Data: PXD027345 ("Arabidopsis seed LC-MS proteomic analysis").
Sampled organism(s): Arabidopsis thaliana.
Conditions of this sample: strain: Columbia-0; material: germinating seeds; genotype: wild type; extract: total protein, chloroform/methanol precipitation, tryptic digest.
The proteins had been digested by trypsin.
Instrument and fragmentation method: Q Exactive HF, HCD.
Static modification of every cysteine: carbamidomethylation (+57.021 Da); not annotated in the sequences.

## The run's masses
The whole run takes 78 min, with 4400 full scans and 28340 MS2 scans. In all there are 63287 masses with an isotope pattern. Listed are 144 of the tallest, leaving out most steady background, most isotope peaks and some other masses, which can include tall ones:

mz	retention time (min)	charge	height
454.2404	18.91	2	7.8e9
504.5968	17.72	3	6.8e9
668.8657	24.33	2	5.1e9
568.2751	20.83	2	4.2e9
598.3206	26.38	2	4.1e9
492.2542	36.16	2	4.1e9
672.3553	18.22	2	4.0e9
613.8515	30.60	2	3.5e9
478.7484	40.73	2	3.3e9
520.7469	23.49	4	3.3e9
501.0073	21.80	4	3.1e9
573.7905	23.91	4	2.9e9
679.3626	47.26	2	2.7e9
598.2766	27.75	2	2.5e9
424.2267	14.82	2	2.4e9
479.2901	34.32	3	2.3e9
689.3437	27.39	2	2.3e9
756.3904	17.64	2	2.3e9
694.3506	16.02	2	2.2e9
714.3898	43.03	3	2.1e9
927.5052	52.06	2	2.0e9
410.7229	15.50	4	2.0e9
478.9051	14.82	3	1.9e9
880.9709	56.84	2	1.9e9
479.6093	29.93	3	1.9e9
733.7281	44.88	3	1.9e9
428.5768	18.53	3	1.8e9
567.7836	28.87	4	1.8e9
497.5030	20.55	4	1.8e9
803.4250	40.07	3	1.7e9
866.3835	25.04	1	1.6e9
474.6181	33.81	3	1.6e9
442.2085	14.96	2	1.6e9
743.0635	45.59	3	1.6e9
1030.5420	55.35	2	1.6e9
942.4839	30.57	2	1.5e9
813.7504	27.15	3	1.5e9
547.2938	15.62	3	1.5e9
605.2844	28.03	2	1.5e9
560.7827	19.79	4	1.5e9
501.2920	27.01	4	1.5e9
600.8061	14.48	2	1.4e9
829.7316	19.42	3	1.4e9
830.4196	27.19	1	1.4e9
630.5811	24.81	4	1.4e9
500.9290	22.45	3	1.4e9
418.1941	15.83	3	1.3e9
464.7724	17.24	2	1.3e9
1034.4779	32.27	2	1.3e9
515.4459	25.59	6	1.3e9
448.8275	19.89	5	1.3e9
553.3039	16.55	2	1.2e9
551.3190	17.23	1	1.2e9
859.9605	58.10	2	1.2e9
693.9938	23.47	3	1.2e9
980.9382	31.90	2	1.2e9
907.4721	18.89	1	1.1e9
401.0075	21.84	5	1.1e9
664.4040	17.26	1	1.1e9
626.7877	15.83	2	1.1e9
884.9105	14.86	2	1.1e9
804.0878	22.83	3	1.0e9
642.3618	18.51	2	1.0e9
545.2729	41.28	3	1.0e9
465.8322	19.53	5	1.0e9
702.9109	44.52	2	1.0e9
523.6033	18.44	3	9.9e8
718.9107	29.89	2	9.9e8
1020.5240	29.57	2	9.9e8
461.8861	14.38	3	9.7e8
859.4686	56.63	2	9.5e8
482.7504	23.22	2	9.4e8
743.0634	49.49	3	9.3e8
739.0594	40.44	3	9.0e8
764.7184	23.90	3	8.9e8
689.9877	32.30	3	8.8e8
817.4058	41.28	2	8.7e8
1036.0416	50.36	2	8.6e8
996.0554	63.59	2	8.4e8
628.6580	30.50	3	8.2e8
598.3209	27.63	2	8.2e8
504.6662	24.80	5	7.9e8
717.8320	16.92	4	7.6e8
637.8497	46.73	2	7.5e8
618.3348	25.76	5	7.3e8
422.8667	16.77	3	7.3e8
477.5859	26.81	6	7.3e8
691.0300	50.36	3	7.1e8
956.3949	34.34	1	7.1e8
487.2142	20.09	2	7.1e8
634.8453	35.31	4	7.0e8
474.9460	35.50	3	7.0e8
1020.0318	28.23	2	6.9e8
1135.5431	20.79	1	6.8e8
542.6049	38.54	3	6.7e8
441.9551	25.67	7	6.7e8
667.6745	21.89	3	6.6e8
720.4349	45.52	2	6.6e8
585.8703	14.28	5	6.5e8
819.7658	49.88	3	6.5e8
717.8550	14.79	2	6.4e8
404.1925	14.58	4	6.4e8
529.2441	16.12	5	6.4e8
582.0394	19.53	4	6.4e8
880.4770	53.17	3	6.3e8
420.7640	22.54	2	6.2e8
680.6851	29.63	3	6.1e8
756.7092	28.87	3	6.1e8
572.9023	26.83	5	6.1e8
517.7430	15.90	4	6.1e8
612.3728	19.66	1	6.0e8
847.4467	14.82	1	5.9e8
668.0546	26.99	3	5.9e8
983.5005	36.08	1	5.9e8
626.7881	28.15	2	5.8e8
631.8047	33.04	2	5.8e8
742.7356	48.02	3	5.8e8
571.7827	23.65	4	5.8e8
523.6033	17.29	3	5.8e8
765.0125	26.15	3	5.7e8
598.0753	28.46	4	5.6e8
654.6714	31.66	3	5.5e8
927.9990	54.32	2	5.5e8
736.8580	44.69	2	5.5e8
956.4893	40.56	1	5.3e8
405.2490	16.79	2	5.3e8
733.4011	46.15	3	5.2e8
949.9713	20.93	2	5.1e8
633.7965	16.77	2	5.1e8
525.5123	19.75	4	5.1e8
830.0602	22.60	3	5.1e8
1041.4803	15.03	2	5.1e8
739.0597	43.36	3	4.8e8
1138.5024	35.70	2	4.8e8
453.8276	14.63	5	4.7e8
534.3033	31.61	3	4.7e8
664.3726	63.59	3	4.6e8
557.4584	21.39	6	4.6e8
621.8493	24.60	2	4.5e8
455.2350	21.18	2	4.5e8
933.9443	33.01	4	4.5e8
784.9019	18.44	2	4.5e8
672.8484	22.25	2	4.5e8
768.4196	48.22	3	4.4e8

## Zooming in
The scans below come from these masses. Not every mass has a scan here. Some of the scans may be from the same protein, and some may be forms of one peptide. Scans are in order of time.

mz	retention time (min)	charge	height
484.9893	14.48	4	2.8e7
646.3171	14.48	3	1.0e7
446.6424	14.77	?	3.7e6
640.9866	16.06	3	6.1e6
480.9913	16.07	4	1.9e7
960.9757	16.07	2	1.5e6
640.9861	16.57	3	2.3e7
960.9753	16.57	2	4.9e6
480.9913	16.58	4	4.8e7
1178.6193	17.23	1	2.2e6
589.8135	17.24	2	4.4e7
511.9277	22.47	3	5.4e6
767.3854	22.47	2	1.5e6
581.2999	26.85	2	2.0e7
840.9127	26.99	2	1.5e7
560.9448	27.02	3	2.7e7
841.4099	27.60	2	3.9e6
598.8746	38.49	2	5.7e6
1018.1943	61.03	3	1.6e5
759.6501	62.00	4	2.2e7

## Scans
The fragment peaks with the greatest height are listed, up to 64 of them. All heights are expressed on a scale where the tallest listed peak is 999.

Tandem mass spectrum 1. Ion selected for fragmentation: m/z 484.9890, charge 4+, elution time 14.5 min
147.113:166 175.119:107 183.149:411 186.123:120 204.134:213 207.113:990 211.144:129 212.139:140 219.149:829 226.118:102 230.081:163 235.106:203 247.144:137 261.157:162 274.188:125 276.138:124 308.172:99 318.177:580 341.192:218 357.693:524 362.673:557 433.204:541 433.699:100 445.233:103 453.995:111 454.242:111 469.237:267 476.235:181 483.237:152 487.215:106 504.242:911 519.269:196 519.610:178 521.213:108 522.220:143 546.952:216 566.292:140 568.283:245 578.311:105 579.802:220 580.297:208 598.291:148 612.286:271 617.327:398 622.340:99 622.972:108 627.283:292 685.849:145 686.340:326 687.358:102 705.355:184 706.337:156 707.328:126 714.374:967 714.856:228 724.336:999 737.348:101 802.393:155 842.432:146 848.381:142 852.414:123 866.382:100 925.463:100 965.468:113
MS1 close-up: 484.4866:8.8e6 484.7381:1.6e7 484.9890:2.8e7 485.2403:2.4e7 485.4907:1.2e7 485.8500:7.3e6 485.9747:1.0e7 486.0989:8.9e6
Assignments:
- y1, 147.113
- y2, 204.134
- y3, 261.157
- y4, 318.177
- y5, 433.204
- y6, 504.242
- y7, 617.327
- y8, 714.374
- y8++, 357.693
- y12++, 579.802
- y14++, 685.849
- y16+++, 519.269
- y17+++, 568.283
- b2, 235.106
- b9++, 487.215
- b11++, 612.286
- y2-H2O, 186.123
- y15-H2O++, 705.355
- a2, 207.113
- int(PL-CO), 183.149
- int(PL), 211.144
- int(M[+15.9949]K), 276.138
- int(HGI), 308.172
- int(HGIH), 445.233
Candidate peptides: {"AYM[+15.9949]KGPDHGIHPLAN[+0.9840]GGGK": "very strong, 98%"}
Protein: Oil body-associated protein 1A (OBAP1A, Q9ZVY7)

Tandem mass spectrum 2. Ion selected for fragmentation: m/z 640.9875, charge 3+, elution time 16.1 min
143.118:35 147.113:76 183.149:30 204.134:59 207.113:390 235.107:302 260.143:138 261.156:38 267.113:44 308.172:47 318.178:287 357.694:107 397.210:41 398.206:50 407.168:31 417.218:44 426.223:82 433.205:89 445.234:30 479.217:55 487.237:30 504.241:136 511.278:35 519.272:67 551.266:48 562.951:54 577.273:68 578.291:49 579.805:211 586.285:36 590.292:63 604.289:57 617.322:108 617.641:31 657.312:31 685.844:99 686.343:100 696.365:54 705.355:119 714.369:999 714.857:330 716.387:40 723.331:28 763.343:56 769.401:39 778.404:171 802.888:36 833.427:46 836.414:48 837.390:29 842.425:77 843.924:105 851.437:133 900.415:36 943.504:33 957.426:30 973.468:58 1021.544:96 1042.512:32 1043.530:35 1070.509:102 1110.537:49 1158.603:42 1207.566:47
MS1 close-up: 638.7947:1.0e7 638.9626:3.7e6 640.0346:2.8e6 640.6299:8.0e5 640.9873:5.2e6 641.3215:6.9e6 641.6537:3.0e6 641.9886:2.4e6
Against scan 1, the neutral mass is about 15.99 Da lighter. Shared peaks include that scan's y4, y5, y6, y7, y8++, y12++, y14++ and y16+++. Moved by the same mass, divided by the ion's charge: that scan's b9++ to 479.217, b11++ to 604.289, y17+++ to 562.951.
Assignments:
- y1, 147.113
- y2, 204.134
- y3, 261.156
- y4, 318.178
- y5, 433.205
- y6, 504.241
- y7, 617.322
- y8++, 357.694
- y9, 851.437
- y9++, 426.223
- y11, 1021.544
- y11++, 511.278
- y12, 1158.603
- y12++, 579.805
- y14++, 685.844
- y16++, 778.404
- y16+++, 519.272
- y17++, 843.924
- y17+++, 562.951
- b2, 235.107
- b5, 551.266
- b7, 763.343
- b9, 957.426
- b9++, 479.217
- b10, 1070.509
- b11, 1207.566
- b11++, 604.289
- y15-H2O++, 705.355
- y16-H2O++, 769.401
- a2, 207.113
- a10, 1042.512
- int(MK), 260.143
- int(HGI), 308.172
- int(PLAN[+0.9840]), 397.210
- int(KGPD), 398.206
- int(GPDH), 407.168
- int(HGIH), 445.234
- int(PDHGIH), 657.312
- y14++ iso1, 686.343
Candidate peptides: {"AYMKGPDHGIHPLAN[+0.9840]GGGK": "very strong, 99%"}
Protein: Oil body-associated protein 1A (OBAP1A, Q9ZVY7)

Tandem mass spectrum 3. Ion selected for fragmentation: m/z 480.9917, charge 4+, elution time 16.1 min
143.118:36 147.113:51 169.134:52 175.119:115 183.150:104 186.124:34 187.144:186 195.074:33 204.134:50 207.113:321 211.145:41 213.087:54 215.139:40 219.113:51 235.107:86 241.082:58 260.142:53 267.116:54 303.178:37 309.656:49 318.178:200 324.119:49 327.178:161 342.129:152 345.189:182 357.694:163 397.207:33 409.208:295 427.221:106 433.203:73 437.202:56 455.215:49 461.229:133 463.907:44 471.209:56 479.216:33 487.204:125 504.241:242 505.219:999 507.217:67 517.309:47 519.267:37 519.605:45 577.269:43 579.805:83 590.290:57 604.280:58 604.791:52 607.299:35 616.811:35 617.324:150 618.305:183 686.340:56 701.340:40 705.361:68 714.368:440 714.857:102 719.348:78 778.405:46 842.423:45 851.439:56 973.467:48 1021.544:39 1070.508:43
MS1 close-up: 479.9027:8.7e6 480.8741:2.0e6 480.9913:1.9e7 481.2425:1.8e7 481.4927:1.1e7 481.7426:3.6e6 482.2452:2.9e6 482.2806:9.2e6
The same neutral mass as scan 2, at another charge and at about the same time. The peaks in common include that scan's y6, y7, y8++, y9, y11, y12++, y16++ and y16+++.
Assignments:
- y1, 147.113
- y2, 204.134
- y4, 318.178
- y5, 433.203
- y6, 504.241
- y7, 617.324
- y8, 714.368
- y8++, 357.694
- y9, 851.439
- y11, 1021.544
- y12++, 579.805
- y16++, 778.405
- y16+++, 519.267
- b2, 235.107
- b9++, 479.216
- b10, 1070.508
- b11++, 604.280
- y2-H2O, 186.124
- a2, 207.113
- int(PLAN[+0.9840]), 397.207
- y16+++ iso1, 519.605
Candidate peptides: {"AYMKGPDHGIHPLAN[+0.9840]GGGK": "very strong, 99%"}
Protein: Oil body-associated protein 1A (OBAP1A, Q9ZVY7)

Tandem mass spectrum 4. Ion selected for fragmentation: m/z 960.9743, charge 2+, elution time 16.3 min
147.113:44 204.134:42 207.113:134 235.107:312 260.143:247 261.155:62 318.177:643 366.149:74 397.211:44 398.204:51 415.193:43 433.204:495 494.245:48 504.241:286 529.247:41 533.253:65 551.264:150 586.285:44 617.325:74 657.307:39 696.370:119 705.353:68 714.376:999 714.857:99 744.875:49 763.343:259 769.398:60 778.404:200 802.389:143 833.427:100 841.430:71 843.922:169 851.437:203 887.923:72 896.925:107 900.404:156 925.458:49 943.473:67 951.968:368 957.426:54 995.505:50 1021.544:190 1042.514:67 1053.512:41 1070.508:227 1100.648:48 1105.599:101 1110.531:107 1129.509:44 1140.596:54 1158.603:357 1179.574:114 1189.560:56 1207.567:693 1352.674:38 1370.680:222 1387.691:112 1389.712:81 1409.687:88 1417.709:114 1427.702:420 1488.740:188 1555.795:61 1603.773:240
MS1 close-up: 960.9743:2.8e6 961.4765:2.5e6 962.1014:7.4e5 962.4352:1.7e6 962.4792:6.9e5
Same neutral mass as scan 3, at another charge and at about the same time. Shared peaks include scan 3's y4, y5, y6, y7, y8, y9, y11 and y16++.
Assignments:
- y1, 147.113
- y2, 204.134
- y3, 261.155
- y4, 318.177
- y5, 433.204
- y6, 504.241
- y7, 617.325
- y8, 714.376
- y9, 851.437
- y11, 1021.544
- y12, 1158.603
- y14, 1370.680
- y15, 1427.702
- y16, 1555.795
- y16++, 778.404
- y17++, 843.922
- y18++, 925.458
- b2, 235.107
- b3, 366.149
- b4, 494.245
- b5, 551.264
- b7, 763.343
- b8, 900.404
- b9, 957.426
- b10, 1070.508
- b11, 1207.567
- b13, 1417.709
- b14, 1488.740
- b14++, 744.875
- b15, 1603.773
- b15++, 802.389
- b18++, 887.923
- y14-H2O, 1352.674
- y15-H2O, 1409.687
- y15-H2O++, 705.353
- y16-H2O++, 769.398
- b5-H2O, 533.253
- b11-H2O, 1189.560
- a2, 207.113
- a10, 1042.514
- a11, 1179.574
- a13, 1389.712
- prec-H2O++, 951.968
- int(MK), 260.143
- int(PLAN[+0.9840]), 397.211
- int(KGPD), 398.204
- int(PDHGIH), 657.307
Candidate peptides: {"AYMKGPDHGIHPLAN[+0.9840]GGGK": "very strong, 99%"}
Protein: Oil body-associated protein 1A (OBAP1A, Q9ZVY7)

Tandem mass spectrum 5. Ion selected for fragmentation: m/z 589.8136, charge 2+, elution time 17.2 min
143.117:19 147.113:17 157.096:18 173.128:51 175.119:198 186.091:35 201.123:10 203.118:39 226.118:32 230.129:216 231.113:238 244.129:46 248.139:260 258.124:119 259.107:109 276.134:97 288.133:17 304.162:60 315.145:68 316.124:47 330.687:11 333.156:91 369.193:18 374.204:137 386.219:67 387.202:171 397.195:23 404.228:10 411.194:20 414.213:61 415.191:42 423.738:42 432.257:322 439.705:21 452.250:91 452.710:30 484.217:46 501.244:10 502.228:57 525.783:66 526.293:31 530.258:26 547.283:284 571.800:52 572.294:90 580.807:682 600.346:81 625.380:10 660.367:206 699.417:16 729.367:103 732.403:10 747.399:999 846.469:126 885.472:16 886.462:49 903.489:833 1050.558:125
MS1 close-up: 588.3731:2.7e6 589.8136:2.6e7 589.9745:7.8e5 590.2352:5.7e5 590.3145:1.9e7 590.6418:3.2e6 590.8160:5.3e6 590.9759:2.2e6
Assignments:
- y1, 175.119
- y2, 304.162
- y3, 432.257
- y4, 547.283
- y5, 660.367
- y5++, 330.687
- y6, 747.399
- y6++, 374.204
- y7, 846.469
- y7++, 423.738
- y8, 903.489
- y8++, 452.250
- y9, 1050.558
- y9++, 525.783
- b2, 276.134
- b3, 333.156
- y4-NH3, 530.258
- y8-H2O, 885.472
- y8-NH3, 886.462
- b2-H2O, 258.124
- b2-NH3, 259.107
- b3-H2O, 315.145
- b4-H2O, 414.213
- b5-H2O, 501.244
- b5-NH3, 502.228
- a2, 248.139
- prec-H2O++, 580.807
- int(GV), 157.096
- int(SI-CO), 173.128
- int(SI), 201.123
- int(DK), 244.129
Candidate peptides: {"QFGVSIDKER": "very strong, 99%"}
Protein: Oil body-associated protein 1A (OBAP1A, Q9ZVY7)

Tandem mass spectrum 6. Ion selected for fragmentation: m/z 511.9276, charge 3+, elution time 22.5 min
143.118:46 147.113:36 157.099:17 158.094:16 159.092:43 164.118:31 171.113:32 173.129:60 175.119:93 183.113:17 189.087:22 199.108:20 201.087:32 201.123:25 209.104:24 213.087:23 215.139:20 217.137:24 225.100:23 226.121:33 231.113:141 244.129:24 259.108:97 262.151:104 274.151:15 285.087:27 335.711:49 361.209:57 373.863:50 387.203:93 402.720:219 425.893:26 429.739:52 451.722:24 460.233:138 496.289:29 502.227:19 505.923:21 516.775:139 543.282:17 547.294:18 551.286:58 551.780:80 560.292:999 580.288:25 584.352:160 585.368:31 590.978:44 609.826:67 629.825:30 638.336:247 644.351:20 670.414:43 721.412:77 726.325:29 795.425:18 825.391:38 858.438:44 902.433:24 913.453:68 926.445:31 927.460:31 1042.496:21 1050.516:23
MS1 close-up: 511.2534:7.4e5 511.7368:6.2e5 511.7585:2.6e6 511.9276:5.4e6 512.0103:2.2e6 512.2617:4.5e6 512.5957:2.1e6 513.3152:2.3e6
Assignments:
- y1, 175.119
- y2, 262.151
- y4, 547.294
- y4++, 274.151
- y6++, 402.720
- y7++, 460.233
- y8++, 516.775
- y9++, 560.292
- y10++, 609.826
- y11++, 638.336
- y11+++, 425.893
- b2, 259.108
- b5, 502.227
- b8, 858.438
- y1-NH3, 158.094
- y7-NH3, 902.433
- y7-NH3++, 451.722
- y9-H2O++, 551.286
- y9-NH3++, 551.780
- y11-NH3++, 629.825
- a2, 231.113
- prec-H2O+++, 505.923
- int(SI-CO), 173.129
- int(SI-H2O), 183.113
- int(SI), 201.123
- int(DK), 244.129
Candidate peptides: {"[-17.0265]-QFGVSIDKERESR": "very strong, 99%"}
Protein: Oil body-associated protein 1A (OBAP1A, Q9ZVY7)

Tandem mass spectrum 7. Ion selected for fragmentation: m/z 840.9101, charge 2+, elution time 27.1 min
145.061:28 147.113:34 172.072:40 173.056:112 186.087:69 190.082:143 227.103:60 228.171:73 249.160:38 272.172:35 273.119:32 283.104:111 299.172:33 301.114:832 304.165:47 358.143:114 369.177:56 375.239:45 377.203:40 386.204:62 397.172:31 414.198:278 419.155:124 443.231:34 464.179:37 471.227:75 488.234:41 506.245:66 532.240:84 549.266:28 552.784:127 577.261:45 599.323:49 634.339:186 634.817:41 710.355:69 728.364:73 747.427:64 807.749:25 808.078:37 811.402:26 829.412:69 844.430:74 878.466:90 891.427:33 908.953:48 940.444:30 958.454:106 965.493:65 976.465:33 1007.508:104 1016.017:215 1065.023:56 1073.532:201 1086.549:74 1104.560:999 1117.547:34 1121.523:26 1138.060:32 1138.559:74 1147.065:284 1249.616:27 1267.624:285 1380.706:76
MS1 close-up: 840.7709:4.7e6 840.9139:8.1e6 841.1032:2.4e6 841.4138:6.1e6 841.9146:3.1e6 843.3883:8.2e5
Assignments:
- y1, 147.113
- y3, 377.203
- y4, 506.245
- y5, 634.339
- y6, 747.427
- y7, 878.466
- y8, 1007.508
- y9, 1104.560
- y9++, 552.784
- y10, 1267.624
- y11, 1380.706
- b2, 173.056
- b3, 301.114
- b4, 414.198
- b5, 577.261
- y4-H2O, 488.234
- y9-H2O, 1086.549
- y10-H2O, 1249.616
- b3-H2O, 283.104
- b4-NH3, 397.172
- a2, 145.061
- a3, 273.119
- a4, 386.204
- a5, 549.266
- int(GQ), 186.087
- int(PE), 227.103
- int(GQL), 299.172
- int(PEM), 358.143
- int(PEMI), 471.227
- int(PEMIK), 599.323
- int(PEMIKE), 728.364
Candidate peptides: {"DGQLYPEMIKETEK": "very strong, 99%"}
Protein: Oil body-associated protein 1A (OBAP1A, Q9ZVY7)

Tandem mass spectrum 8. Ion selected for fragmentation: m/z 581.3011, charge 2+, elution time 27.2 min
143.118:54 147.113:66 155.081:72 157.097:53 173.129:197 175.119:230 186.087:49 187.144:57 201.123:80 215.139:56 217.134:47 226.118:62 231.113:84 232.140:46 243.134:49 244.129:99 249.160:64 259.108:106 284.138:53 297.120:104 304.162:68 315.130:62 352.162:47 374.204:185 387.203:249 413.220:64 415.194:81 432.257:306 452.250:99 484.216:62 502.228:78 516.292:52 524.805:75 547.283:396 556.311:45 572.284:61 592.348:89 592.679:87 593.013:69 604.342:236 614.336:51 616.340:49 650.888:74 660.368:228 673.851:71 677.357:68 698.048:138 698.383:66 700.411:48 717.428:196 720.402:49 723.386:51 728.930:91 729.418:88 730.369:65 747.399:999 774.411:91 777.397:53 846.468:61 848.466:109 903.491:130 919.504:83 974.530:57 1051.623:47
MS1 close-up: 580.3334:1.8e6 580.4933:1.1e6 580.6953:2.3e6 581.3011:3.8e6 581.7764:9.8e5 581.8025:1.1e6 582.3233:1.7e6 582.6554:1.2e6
Relative to scan 5, the neutral mass is about 17.02 Da lighter. The peaks in common include that scan's y3, y4, y5, y6, y6++, y7, y8 and y8++. Shifted by that mass: that scan's b2 to 259.108.
Assignments:
- y1, 175.119
- y2, 304.162
- y3, 432.257
- y4, 547.283
- y5, 660.368
- y6, 747.399
- y6++, 374.204
- y7, 846.468
- y8, 903.491
- y8++, 452.250
- b2, 259.108
- b4, 415.194
- b5, 502.228
- y6-NH3, 730.369
- b5-H2O, 484.216
- a2, 231.113
- a4, 387.203
- int(GV), 157.097
- int(SI-CO), 173.129
- int(SI), 201.123
- int(DK), 244.129
Candidate peptides: {"[-17.0265]-QFGVSIDKER": "very strong, 99%"}
Protein: Oil body-associated protein 1A (OBAP1A, Q9ZVY7)

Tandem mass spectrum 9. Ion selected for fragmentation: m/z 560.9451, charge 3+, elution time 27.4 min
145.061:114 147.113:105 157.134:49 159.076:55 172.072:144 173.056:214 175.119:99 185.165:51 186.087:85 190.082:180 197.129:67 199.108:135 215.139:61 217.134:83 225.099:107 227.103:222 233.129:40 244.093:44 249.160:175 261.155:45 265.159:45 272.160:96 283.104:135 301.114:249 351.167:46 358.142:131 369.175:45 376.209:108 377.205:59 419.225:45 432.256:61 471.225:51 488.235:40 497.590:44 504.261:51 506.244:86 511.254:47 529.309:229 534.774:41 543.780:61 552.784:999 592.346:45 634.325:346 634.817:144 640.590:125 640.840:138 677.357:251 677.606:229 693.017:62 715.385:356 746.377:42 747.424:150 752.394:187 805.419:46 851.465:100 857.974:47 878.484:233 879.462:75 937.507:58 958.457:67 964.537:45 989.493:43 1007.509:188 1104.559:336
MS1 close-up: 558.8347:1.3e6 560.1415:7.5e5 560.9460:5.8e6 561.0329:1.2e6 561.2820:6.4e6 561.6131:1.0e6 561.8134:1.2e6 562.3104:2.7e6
The same neutral mass as scan 7, in a different charge state and at about the same time. Recurring here: scan 7's b3, y1, y3, y4, y6, y8, y9 and y9++.
Assignments:
- y1, 147.113
- y3, 377.205
- y4, 506.244
- y6, 747.424
- y8, 1007.509
- y8++, 504.261
- y9, 1104.559
- y9++, 552.784
- b2, 173.056
- b3, 301.114
- y4-H2O, 488.235
- y8-H2O, 989.493
- y9-H2O++, 543.780
- y12-NH3++, 746.377
- b3-H2O, 283.104
- a2, 145.061
- int(PEM), 358.142
- int(PEMI), 471.225
Candidate peptides: {"DGQLYPEMIKETEK": "very strong, 99%"}
Protein: Oil body-associated protein 1A (OBAP1A, Q9ZVY7)
Likely also present: SALVSFVSANK, 2+, precursor 561.81. Ions: b2 159.076, y2 261.155, b3 272.160, y4 419.225, y7 752.394, y8 851.465

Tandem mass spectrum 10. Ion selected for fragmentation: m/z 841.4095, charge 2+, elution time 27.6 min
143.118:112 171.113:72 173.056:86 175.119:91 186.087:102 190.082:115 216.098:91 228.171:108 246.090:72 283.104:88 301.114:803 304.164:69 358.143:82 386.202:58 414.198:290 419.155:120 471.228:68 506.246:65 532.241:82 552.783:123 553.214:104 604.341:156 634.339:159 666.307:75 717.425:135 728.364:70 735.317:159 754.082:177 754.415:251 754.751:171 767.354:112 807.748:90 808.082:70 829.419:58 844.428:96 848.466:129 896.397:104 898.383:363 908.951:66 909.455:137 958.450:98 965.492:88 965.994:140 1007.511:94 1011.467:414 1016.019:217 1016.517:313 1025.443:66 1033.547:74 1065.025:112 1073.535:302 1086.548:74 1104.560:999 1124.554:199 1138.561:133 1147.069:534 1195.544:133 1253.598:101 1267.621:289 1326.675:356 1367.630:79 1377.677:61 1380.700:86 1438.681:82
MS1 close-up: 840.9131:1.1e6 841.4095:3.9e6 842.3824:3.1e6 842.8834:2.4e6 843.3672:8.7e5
Assignments:
- y4, 506.246
- y5, 634.339
- y8, 1007.511
- y9, 1104.560
- y9++, 552.783
- y10, 1267.621
- y11, 1380.700
- b2, 173.056
- b3, 301.114
- b4, 414.198
- y9-H2O, 1086.548
- b3-H2O, 283.104
- a4, 386.202
- int(PEM), 358.143
- int(PEMI), 471.228
- int(PEMIKE), 728.364
Candidate peptides: {"DGQLYPEMIKETEK with an M+1 precursor": "very strong, 99%"}
Protein: Oil body-associated protein 1A (OBAP1A, Q9ZVY7)

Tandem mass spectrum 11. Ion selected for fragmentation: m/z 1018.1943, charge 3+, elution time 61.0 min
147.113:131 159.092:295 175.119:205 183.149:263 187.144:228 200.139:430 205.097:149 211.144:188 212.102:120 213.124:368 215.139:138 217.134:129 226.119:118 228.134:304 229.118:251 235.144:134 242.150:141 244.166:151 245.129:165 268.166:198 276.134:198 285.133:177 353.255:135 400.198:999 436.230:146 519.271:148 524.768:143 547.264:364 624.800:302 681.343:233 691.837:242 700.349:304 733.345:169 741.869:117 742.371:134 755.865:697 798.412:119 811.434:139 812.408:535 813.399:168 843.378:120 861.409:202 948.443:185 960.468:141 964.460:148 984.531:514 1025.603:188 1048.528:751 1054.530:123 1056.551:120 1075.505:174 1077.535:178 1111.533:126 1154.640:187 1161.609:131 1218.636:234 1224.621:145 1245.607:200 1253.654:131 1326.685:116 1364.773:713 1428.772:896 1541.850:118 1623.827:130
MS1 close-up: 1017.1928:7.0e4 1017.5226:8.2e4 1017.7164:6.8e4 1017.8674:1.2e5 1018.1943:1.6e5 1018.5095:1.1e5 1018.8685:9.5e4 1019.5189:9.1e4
Assignments:
- y1, 175.119
- y9, 1048.528
- y9++, 524.768
- y10, 1161.609
- y11, 1218.636
- y13, 1428.772
- y14, 1541.850
- y23++, 1326.685
- b3, 400.198
- b4, 547.264
- b5, 733.345
- b6, 861.409
- b7, 960.468
- b8, 1075.505
- b10, 1245.607
- b11++, 691.837
- b12++, 755.865
- b13++, 812.408
- y9-CH4SO, 984.531
- y11-CH4SO, 1154.640
- y13-CH4SO, 1364.773
- b2-H2O, 245.129
- a2, 235.144
- a4, 519.271
- int(LP-CO), 183.149
- int(QV-CO), 200.139
- int(LP), 211.144
- int(PN), 212.102
- int(QV), 228.134
- int(DL), 229.118
- int(QL), 242.150
- int(PIG), 268.166
- int(HF), 285.133
- int(LGHQ), 436.230
- imm. W, 159.092
Candidate peptides: {"VYHFWQVDLGHQLPIGLPNIM[+15.9949]MAVTR with an M+1 precursor": "weak, 50%", "VYHFWQVDLGHQLPIGLPNIMM[+15.9949]AVTR with an M+1 precursor": "weak, 45%"}
The fragments leave the site open.
Protein: Oil body-associated protein 1A (OBAP1A, Q9ZVY7)

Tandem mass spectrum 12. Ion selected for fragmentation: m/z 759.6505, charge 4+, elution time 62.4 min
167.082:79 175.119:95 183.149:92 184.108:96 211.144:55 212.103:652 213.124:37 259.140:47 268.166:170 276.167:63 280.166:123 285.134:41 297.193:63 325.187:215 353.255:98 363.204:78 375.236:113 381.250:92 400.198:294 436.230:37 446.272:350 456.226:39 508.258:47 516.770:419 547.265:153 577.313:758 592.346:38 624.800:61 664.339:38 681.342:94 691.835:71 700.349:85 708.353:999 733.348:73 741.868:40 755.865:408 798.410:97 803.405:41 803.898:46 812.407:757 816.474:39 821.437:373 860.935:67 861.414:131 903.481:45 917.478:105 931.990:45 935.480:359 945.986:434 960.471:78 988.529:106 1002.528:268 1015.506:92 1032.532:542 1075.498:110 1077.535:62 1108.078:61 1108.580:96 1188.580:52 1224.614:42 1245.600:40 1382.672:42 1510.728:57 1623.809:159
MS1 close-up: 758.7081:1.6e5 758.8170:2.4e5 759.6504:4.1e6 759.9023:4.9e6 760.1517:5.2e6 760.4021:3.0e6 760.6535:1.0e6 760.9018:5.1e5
Assignments:
- y1, 175.119
- y2, 276.167
- y3, 375.236
- y4, 446.272
- y5, 577.313
- y6, 708.353
- y7, 821.437
- y8, 935.480
- y9, 1032.532
- y9++, 516.770
- b3, 400.198
- b4, 547.265
- b5, 733.348
- b7, 960.471
- b8, 1075.498
- b9, 1188.580
- b10, 1245.600
- b11, 1382.672
- b11++, 691.835
- b12, 1510.728
- b12++, 755.865
- b13, 1623.809
- b13++, 812.407
- b14++, 860.935
- b15++, 917.478
- b16++, 945.986
- b17++, 1002.528
- b19++, 1108.078
- y2-NH3, 259.140
- y9-NH3, 1015.506
- y9-NH3++, 508.258
- b13-H2O++, 803.405
- b13-NH3++, 803.898
- int(LP-CO), 183.149
- int(PN-CO), 184.108
- int(LP), 211.144
- int(PN), 212.103
- int(PIG), 268.166
- int(HF), 285.134
- int(LPN), 325.187
- int(LPIG), 381.250
- int(LGHQ), 436.230
- int(PNIM), 456.226
- int(PIGLPN), 592.346
- b19++ iso1, 1108.580
Candidate peptides: {"VYHFWQVDLGHQLPIGLPNIMMAVTR": "very strong, 99%"}
Protein: Oil body-associated protein 1A (OBAP1A, Q9ZVY7)

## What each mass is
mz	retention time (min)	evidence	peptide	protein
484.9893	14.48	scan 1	AYM[+15.9949]KGPDHGIHPLAN[+0.9840]GGGK	OBAP1A
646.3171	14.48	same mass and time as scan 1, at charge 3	AYM[+15.9949]KGPDHGIHPLAN[+0.9840]GGGK	OBAP1A
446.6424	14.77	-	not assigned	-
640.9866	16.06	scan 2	AYMKGPDHGIHPLAN[+0.9840]GGGK	OBAP1A
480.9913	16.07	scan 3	AYMKGPDHGIHPLAN[+0.9840]GGGK	OBAP1A
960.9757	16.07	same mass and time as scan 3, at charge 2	AYMKGPDHGIHPLAN[+0.9840]GGGK	OBAP1A
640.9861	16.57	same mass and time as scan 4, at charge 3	AYMKGPDHGIHPLAN[+0.9840]GGGK	OBAP1A
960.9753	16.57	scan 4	AYMKGPDHGIHPLAN[+0.9840]GGGK	OBAP1A
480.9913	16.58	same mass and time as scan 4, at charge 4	AYMKGPDHGIHPLAN[+0.9840]GGGK	OBAP1A
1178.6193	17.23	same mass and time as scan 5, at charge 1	QFGVSIDKER	OBAP1A
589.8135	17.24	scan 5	QFGVSIDKER	OBAP1A
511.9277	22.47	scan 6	[-17.0265]-QFGVSIDKERESR	OBAP1A
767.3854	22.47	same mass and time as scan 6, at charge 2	[-17.0265]-QFGVSIDKERESR	OBAP1A
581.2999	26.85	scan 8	[-17.0265]-QFGVSIDKER	OBAP1A
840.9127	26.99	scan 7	DGQLYPEMIKETEK	OBAP1A
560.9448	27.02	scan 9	DGQLYPEMIKETEK	OBAP1A
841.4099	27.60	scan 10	DGQLYPEMIKETEK with an M+1 precursor	OBAP1A
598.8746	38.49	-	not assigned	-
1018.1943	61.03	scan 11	VYHFWQVDLGHQLPIGLPNIM[+15.9949]MAVTR with an M+1 precursor (site uncertain)	OBAP1A
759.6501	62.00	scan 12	VYHFWQVDLGHQLPIGLPNIMMAVTR	OBAP1A

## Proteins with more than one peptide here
- Scans 1, 2, 3, 4, 5, 6, 7, 8, 9, 10, 11 and 12: 5 peptides of Oil body-associated protein 1A (OBAP1A, Q9ZVY7). These scans cover residues 148-219 of its 241 residues.